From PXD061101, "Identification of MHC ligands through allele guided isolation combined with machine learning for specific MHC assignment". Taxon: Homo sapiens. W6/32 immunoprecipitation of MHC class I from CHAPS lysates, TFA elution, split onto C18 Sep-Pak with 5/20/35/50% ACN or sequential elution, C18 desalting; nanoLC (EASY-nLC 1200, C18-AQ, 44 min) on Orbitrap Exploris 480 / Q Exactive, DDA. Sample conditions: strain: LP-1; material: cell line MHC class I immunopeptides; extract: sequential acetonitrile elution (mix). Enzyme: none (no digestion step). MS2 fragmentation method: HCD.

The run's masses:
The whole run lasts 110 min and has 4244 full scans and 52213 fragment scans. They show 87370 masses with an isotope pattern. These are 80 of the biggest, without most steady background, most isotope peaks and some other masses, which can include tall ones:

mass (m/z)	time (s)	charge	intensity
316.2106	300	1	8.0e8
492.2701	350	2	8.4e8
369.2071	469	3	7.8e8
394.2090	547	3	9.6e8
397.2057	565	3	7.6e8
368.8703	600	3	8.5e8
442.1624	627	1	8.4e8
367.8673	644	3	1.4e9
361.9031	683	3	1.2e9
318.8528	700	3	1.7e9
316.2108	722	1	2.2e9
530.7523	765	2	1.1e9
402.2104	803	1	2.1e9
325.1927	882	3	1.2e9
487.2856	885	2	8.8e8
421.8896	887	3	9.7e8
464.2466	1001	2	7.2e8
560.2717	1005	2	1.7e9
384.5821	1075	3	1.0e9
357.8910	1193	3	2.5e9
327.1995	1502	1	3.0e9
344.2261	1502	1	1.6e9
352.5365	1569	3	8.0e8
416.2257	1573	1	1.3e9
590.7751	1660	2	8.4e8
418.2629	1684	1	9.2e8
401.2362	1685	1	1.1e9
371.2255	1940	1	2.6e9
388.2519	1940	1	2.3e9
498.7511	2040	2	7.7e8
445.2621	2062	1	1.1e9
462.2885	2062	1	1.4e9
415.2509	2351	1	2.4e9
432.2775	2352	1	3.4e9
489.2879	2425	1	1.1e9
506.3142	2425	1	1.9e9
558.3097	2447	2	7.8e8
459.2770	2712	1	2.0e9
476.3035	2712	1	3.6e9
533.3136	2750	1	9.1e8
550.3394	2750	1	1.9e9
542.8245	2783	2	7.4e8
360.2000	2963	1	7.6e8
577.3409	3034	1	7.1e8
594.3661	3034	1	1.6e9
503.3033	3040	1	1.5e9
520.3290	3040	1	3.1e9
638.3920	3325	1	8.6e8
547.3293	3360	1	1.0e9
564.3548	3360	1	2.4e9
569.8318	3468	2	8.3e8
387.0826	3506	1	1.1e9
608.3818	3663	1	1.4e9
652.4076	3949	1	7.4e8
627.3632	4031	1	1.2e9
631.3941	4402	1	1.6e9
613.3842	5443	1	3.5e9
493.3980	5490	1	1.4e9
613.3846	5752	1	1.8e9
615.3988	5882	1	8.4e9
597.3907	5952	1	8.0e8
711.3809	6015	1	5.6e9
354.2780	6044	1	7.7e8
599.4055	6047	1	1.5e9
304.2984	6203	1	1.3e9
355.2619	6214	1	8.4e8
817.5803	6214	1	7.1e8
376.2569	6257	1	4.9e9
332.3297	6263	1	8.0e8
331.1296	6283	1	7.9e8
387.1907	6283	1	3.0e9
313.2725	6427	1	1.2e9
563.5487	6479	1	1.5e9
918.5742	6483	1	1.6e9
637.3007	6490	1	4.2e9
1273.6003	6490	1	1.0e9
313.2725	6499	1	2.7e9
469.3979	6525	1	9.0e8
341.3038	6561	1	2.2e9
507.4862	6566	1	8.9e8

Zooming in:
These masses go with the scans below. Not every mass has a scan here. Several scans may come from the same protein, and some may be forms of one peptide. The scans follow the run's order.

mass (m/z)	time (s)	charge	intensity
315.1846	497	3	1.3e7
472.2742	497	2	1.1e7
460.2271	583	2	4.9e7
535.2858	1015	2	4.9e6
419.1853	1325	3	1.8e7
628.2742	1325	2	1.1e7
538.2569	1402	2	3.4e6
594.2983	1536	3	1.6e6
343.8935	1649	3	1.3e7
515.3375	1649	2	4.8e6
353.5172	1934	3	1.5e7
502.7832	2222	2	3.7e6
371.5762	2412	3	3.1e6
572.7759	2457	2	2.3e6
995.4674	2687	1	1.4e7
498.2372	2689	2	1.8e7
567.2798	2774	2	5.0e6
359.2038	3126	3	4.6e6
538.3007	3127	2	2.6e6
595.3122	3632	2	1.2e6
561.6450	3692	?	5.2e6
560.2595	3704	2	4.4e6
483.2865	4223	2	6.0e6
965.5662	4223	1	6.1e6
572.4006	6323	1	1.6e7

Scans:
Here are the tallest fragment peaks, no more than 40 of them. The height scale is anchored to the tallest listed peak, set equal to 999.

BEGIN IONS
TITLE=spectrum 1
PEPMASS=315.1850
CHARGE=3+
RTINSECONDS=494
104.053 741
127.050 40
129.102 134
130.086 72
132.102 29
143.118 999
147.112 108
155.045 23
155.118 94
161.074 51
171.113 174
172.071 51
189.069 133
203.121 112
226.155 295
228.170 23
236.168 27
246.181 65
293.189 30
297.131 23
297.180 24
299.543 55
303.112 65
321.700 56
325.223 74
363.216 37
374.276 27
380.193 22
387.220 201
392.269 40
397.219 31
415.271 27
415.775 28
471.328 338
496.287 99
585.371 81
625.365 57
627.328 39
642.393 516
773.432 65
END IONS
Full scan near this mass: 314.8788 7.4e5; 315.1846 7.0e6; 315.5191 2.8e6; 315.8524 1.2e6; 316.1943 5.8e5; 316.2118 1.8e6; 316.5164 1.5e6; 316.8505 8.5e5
Fragment annotation:
147.112 y1
246.181 y2
374.276 y3
471.328 y4
236.168 y4^2
585.371 y5
293.189 y5^2
642.393 y6
321.700 y6^2
773.432 y7
387.220 y7^2
171.113 b2
129.102 y1-H2O
130.086 y1-NH3
228.170 y2-H2O
625.365 y6-NH3
143.118 a2
161.074 int MG-CO
172.071 int GN
189.069 int MG
226.155 int PK
303.112 int MGN
325.223 int PKV
397.219 int GNPK
104.053 imm M
Best match: AVMGNPKVK (prob. 0.99)

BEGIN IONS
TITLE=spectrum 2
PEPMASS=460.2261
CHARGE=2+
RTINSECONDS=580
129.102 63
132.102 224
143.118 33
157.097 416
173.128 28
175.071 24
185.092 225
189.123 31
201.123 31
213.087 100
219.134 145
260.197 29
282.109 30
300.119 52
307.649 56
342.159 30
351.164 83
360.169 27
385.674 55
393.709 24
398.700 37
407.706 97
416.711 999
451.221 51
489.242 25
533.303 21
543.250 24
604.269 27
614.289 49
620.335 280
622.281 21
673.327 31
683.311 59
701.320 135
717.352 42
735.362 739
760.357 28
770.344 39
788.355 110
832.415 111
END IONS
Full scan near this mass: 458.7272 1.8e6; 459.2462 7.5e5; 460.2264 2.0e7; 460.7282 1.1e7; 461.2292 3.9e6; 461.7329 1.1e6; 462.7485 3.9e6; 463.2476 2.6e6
Fragment annotation:
132.102 y1
219.134 y2
533.303 y5
620.335 y6
735.362 y7
832.415 y8
416.711 y8^2
185.092 b2
300.119 b3
543.250 b5
614.289 b6
307.649 b6^2
701.320 b7
351.164 b7^2
788.355 b8
201.123 y2-H2O
717.352 y7-H2O
407.706 y8-H2O^2
282.109 b3-H2O
683.311 b7-H2O
342.159 b7-H2O^2
770.344 b8-H2O
385.674 b8-H2O^2
157.097 a2
673.327 a7
760.357 a8
451.221 precursor-H2O^2
175.071 int SS
213.087 int PD
Best match: SPDSRASSL (prob. 0.99)

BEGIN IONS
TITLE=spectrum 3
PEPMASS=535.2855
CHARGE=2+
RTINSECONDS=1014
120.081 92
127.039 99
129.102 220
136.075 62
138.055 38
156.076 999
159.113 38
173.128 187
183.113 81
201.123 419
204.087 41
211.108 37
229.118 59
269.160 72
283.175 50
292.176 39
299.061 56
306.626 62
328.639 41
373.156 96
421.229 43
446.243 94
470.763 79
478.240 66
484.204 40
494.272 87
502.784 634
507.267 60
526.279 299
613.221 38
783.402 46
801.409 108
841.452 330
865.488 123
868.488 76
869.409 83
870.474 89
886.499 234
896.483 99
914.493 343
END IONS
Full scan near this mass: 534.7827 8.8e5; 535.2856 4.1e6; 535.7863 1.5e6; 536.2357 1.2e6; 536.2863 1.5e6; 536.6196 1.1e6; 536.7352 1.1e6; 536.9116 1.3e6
Fragment annotation:
156.076 y1
269.160 y2
841.452 y7
421.229 y7^2
470.763 y8^2
229.118 b2
801.409 b7
914.493 b8
211.108 b2-H2O
783.402 b7-H2O
896.483 b8-H2O
201.123 a2
886.499 a8
526.279 precursor-H2O^2
Best match: EVSERVTLH (prob. 0.99)

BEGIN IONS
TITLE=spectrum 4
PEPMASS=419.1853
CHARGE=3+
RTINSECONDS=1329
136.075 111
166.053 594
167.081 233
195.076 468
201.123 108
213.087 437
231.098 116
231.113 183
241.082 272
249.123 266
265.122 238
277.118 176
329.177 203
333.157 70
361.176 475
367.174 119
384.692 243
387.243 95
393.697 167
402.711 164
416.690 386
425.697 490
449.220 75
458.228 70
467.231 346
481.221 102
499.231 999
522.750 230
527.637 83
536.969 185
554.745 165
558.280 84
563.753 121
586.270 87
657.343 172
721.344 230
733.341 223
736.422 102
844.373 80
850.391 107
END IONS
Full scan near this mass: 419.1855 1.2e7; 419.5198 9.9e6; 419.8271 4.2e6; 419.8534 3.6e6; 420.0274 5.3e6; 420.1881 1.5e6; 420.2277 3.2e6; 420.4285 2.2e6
Fragment annotation:
166.053 y1
265.122 y2
558.280 y4
721.344 y5
361.176 y5^2
850.391 y6
425.697 y6^2
499.231 y7^2
333.157 y7^3
563.753 y8^2
201.123 y2-CH4SO
657.343 y5-CH4SO
329.177 y5-CH4SO^2
393.697 y6-CH4SO^2
416.690 y6-H2O^2
467.231 y7-CH4SO^2
554.745 y8-H2O^2
241.082 b2-H2O
231.098 a2
249.123 int EF-CO
277.118 int EF
586.270 int EYRH
136.075 imm Y
Best match: EEFEYRHVM(+15.99) (prob. 0.99)

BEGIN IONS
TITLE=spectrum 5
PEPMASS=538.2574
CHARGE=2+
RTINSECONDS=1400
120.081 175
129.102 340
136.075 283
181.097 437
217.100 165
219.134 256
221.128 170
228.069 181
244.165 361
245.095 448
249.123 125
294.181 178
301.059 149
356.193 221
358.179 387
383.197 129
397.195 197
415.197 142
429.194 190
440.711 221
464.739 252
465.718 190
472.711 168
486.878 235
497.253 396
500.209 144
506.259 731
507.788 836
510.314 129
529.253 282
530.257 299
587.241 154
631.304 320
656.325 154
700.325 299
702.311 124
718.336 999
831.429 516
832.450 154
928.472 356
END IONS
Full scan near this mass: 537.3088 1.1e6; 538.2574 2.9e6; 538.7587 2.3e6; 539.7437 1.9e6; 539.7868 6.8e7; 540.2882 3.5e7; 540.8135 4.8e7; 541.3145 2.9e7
Fragment annotation:
219.134 y2
356.193 y3
530.257 y5
631.304 y6
718.336 y7
928.472 y9
464.739 y9^2
245.095 b2
358.179 b3
429.194 b8^2
472.711 b9^2
700.325 y7-H2O
181.097 b2-CH4SO
294.181 b3-CH4SO
656.325 b7-CH4SO
702.311 b7-H2O
217.100 a2
506.259 precursor-CH4SO^2
529.253 precursor-H2O^2
Best match: M(+15.99)PLSTSSHSL (prob. 0.99)

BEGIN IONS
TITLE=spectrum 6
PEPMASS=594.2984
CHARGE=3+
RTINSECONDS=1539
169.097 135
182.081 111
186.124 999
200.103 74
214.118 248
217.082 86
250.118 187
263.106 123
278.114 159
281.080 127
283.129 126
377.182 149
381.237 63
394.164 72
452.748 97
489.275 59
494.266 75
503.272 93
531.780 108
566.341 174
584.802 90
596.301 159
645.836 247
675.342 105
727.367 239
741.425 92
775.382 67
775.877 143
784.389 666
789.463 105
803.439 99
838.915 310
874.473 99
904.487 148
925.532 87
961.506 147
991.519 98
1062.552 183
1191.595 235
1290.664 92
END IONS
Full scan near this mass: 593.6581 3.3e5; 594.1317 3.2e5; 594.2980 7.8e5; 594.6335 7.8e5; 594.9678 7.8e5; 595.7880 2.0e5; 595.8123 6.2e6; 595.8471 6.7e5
Fragment annotation:
675.342 y6
803.439 y7
874.473 y8
961.506 y9
1062.552 y10
531.780 y10^2
1191.595 y11
596.301 y11^2
1290.664 y12
645.836 y12^2
727.367 y13^2
784.389 y14^2
214.118 b2
775.382 y14-H2O^2
775.877 y14-NH3^2
186.124 a2
250.118 int NY-CO
278.114 int NY
377.182 int VNY
Best match: NVNYVETSAKTRANVD (prob. 0.99)

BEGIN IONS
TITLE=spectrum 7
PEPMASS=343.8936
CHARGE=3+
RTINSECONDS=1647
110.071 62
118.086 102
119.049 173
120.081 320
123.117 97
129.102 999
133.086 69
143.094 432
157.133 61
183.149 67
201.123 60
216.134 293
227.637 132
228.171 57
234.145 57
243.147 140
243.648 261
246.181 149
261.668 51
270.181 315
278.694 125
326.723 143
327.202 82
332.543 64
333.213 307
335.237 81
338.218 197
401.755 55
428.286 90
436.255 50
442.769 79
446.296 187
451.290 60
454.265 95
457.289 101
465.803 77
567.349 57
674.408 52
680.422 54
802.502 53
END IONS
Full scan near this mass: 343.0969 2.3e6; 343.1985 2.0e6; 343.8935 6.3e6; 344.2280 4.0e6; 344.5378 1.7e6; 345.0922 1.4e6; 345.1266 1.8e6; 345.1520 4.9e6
Fragment annotation:
118.086 y1
246.181 y2
333.213 y3
446.296 y4
674.408 y6
802.502 y7
401.755 y7^2
451.290 y8^2
228.171 b2
428.286 y4-H2O
454.265 b4-NH3
227.637 b4-NH3^2
567.349 b5-NH3
338.218 precursor-NH3^3
Best match: KVKDILSKV (prob. 0.99)

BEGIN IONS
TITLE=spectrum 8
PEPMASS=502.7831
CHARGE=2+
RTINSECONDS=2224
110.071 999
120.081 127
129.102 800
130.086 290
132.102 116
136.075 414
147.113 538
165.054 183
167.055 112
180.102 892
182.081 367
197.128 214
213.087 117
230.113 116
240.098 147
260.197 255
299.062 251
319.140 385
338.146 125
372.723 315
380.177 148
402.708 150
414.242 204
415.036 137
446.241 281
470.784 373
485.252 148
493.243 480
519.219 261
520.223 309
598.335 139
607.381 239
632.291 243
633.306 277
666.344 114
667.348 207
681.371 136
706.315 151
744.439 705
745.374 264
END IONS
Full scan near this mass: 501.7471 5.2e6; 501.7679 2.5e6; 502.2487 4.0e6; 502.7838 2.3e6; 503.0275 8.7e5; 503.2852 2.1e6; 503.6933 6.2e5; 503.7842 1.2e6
Fragment annotation:
147.113 y1
260.197 y2
607.381 y5
744.439 y6
372.723 y6^2
446.241 y7^2
632.291 b5
745.374 b6
129.102 y1-H2O
130.086 y1-NH3
414.242 y7-CH4SO^2
197.128 b2-CH4SO
380.177 b3-H2O
681.371 b6-CH4SO
470.784 precursor-CH4SO^2
485.252 int HSFI
110.071 imm H
120.081 imm F
Best match: LM(+15.99)HSFILK (prob. 0.99)

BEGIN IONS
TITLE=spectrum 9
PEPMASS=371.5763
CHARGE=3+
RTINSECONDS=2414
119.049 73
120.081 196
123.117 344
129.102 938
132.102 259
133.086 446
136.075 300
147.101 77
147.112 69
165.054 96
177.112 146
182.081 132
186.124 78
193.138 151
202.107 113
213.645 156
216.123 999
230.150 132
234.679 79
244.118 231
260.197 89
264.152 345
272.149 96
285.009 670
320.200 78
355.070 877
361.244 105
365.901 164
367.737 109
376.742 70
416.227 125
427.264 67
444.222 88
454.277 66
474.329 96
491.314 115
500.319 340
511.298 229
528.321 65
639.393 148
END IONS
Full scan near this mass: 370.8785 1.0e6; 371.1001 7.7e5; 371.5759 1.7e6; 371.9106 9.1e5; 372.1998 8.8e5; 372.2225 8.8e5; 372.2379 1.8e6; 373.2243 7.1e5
Fragment annotation:
132.102 y1
260.197 y2
361.244 y3
474.329 y4
454.277 b4
511.298 b5
639.393 b6
320.200 b6^2
376.742 b7^2
427.264 b8^2
491.314 b9^2
367.737 b7-H2O^2
365.901 precursor-NH3^3
Best match: PRSLGKLTKL (prob. 0.99)

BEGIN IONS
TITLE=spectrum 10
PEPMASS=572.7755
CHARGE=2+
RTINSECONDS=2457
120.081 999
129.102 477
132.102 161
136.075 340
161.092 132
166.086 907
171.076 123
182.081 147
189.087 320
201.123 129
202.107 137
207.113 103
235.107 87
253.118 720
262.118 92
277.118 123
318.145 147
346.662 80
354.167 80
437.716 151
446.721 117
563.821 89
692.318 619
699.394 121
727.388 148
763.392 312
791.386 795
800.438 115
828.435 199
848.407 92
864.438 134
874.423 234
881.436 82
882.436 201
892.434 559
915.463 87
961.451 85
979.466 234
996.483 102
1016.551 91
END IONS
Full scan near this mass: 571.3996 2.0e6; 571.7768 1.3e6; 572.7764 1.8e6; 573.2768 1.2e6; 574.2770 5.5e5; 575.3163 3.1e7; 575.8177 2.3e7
Fragment annotation:
166.086 y1
253.118 y2
354.167 y3
692.318 b6
346.662 b6^2
791.386 b7
892.434 b8
446.721 b8^2
979.466 b9
235.107 y2-H2O
727.388 b7-CH4SO
828.435 b8-CH4SO
874.423 b8-H2O
437.716 b8-H2O^2
915.463 b9-CH4SO
961.451 b9-H2O
763.392 a7
864.438 a8
161.092 int TS-CO
171.076 int TS-H2O
189.087 int TS
201.123 int VT
120.081 imm F
136.075 imm Y
Best match: RPM(+15.99)YGAVTSF (prob. 0.90)

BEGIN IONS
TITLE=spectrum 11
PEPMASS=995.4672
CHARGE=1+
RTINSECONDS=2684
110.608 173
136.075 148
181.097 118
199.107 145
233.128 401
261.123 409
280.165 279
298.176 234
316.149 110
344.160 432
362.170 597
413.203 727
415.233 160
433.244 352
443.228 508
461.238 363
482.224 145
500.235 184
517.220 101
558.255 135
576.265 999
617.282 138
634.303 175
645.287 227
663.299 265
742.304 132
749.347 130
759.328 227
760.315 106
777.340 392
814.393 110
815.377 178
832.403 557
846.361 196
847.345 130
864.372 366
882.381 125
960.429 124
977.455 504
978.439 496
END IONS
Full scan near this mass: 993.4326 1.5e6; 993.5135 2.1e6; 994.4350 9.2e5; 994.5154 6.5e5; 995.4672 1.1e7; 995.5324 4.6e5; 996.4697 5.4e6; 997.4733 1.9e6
Fragment annotation:
634.303 y6
832.403 y8
261.123 b2
362.170 b3
461.238 b4
576.265 b5
663.299 b6
777.340 b7
864.372 b8
517.220 y5-H2O
617.282 y6-NH3
814.393 y8-H2O
815.377 y8-NH3
443.228 b4-H2O
558.255 b5-H2O
645.287 b6-H2O
759.328 b7-H2O
760.315 b7-NH3
846.361 b8-H2O
847.345 b8-NH3
233.128 a2
433.244 a4
749.347 a7
977.455 precursor-H2O
978.439 precursor-NH3
181.097 int PT-H2O
199.107 int PT
280.165 int PTV-H2O
298.176 int PTV
316.149 int TVD
413.203 int PTVD
500.235 int PTVDS
136.075 imm Y
Best match: YPTVDSNSL (prob. 0.99)

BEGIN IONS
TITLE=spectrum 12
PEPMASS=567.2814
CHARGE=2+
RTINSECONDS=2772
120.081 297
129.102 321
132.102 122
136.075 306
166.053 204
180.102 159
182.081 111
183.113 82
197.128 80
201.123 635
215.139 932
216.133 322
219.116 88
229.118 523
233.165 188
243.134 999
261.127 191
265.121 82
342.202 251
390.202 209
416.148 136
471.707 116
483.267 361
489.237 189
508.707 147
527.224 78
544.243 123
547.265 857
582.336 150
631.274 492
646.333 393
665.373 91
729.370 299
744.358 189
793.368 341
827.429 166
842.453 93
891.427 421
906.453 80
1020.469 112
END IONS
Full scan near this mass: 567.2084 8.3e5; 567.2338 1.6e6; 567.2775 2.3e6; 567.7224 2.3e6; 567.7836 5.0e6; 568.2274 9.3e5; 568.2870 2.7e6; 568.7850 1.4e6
Fragment annotation:
182.081 y1
416.148 y3
544.243 y4
631.274 y5
744.358 y6
891.427 y7
1020.469 y8
243.134 b2
390.202 b3
827.429 y7-CH4SO
215.139 a2
183.113 int IS-H2O
201.123 int IS
216.133 int SK
120.081 imm F
136.075 imm Y
Best match: IEFISKM(+15.99)SY (prob. 0.99)

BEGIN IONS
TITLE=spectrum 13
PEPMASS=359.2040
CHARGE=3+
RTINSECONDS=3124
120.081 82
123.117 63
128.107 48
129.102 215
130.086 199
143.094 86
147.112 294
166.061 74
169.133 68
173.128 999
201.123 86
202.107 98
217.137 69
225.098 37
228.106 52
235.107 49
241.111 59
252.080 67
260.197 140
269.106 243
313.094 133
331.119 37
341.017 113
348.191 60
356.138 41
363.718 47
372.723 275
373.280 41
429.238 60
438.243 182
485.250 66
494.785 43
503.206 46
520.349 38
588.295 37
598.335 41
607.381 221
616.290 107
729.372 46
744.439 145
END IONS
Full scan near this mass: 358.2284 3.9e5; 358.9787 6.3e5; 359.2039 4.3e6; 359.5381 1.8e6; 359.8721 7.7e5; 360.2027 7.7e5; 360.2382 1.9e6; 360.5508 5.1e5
Compared with scan 8, this peptide measures about 71.04 Da heavier. Shared peaks include scan 8's y1, y2, y5, y6 and y6^2.
Fragment annotation:
147.112 y1
260.197 y2
373.280 y3
520.349 y4
607.381 y5
744.439 y6
372.723 y6^2
438.243 y7^2
494.785 y8^2
201.123 b2
129.102 y1-H2O
130.086 y1-NH3
363.718 y6-H2O^2
429.238 y7-H2O^2
173.128 a2
225.098 int HS
235.107 int SF
241.111 int MH-CO
269.106 int MH
348.191 int SFI
356.138 int MHS
485.250 int HSFI
503.206 int MHSF
120.081 imm F
Best match: SLMHSFILK (prob. 0.99)

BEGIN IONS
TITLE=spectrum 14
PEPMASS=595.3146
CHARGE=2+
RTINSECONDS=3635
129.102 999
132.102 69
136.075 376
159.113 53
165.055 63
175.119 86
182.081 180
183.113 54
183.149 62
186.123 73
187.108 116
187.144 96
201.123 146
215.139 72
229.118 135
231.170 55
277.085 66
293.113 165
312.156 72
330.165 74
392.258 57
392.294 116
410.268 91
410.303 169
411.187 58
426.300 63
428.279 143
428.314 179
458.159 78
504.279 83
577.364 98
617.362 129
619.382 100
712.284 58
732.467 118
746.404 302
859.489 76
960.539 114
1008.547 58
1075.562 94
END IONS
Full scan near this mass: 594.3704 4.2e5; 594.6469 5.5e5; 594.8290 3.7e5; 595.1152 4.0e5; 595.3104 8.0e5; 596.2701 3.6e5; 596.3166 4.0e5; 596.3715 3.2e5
Fragment annotation:
182.081 y1
458.159 y3
619.382 b5
732.467 b6
1008.547 b8
293.113 y2-H2O
136.075 imm Y
Best match: KTLYLIM(+15.99)EY (prob. 0.90)

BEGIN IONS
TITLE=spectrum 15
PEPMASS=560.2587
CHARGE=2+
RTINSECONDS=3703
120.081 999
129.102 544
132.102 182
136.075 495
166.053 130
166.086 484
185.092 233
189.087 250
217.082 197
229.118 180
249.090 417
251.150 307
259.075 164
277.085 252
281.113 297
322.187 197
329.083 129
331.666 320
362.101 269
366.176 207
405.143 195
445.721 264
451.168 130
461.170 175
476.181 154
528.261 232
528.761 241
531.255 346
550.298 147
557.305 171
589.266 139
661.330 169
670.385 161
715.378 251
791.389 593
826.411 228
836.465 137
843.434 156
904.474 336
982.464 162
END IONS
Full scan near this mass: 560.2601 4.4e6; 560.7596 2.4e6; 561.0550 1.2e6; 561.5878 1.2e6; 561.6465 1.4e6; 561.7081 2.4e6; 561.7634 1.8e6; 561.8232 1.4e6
Fragment annotation:
166.086 y1
281.113 y2
531.255 y4
715.378 y6
843.434 y7
277.085 b2
405.143 b3
476.181 b4
589.266 b5
826.411 y7-NH3
259.075 b2-H2O
249.090 a2
528.261 precursor-CH4SO^2
322.187 int ALH
366.176 int HLD
120.081 imm F
528.761 precursor-CH4SO^2+i
Best match: M(+15.99)EQALHLDF (prob. 0.99)

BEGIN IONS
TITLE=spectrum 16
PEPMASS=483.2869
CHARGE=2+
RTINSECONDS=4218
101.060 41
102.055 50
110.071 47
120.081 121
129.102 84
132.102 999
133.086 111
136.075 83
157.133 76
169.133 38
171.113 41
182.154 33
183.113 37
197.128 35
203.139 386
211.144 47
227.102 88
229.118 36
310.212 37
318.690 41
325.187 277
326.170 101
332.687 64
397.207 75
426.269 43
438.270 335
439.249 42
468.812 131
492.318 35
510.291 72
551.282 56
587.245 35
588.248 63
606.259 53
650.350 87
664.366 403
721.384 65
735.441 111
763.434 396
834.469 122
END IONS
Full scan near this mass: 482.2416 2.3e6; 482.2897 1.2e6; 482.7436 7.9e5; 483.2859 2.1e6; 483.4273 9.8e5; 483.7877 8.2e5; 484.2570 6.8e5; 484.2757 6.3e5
Fragment annotation:
132.102 y1
203.139 y2
211.144 b2
310.212 b3
438.270 b4
664.366 b6
763.434 b7
834.469 b8
510.291 y5-H2O
735.441 a7
169.133 int PV-CO
171.113 int VA
197.128 int PV
227.102 int PE
229.118 int EV
325.187 int PVQ
326.170 int PEV
397.207 int PEVA
551.282 int PVQPE
650.350 int PVQPEV
102.055 imm E
Best match: LPVQPEVAL (prob. 0.99)

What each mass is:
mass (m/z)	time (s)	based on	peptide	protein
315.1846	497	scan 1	AVMGNPKVK	HBB (or a close relative)
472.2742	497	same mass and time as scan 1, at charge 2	AVMGNPKVK	HBB (or a close relative)
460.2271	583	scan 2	SPDSRASSL	LIMA1
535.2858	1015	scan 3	EVSERVTLH	ODR4
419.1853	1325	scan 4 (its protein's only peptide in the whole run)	EEFEYRHVM(+15.99)	CKS1B (rests on one peptide)
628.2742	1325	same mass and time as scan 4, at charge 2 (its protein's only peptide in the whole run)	EEFEYRHVM(+15.99)	CKS1B (rests on one peptide)
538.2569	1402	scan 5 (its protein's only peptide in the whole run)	M(+15.99)PLSTSSHSL	CNOT4 (rests on one peptide)
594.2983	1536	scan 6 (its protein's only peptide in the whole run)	NVNYVETSAKTRANVD	RALA (rests on one peptide)
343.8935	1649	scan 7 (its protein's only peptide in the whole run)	KVKDILSKV	FAM98B (rests on one peptide)
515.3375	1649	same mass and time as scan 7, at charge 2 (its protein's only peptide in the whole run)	KVKDILSKV	FAM98B (rests on one peptide)
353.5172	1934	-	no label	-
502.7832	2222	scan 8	LM(+15.99)HSFILK	DYNLRB1
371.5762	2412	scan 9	PRSLGKLTKL	SCRIB
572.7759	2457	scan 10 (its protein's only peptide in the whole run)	RPM(+15.99)YGAVTSF	FBXO4 (rests on one peptide)
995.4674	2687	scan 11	YPTVDSNSL	SRRM2
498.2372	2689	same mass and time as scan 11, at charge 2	YPTVDSNSL	SRRM2
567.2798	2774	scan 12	IEFISKM(+15.99)SY	LATS1
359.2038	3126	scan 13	SLMHSFILK	DYNLRB1
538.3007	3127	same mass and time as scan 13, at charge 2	SLMHSFILK	DYNLRB1
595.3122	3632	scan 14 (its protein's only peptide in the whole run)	KTLYLIM(+15.99)EY	MARK3 (rests on one peptide)
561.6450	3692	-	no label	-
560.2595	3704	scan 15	M(+15.99)EQALHLDF	DIPK1A
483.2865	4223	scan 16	LPVQPEVAL	SRRM2
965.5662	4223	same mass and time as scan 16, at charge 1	LPVQPEVAL	SRRM2
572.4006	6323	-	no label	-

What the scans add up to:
- Scans 8 and 13: 2 peptides of Dynein light chain roadblock-type 1 (DYNLRB1, Q9NP97). These scans cover residues 44-52 of its 96 residues.
- Scans 11 and 16: 2 peptides of Serine/arginine repetitive matrix protein 2 (SRRM2, Q9UQ35). These scans cover residues 1145-1153 and 2568-2576 of its 2752 residues.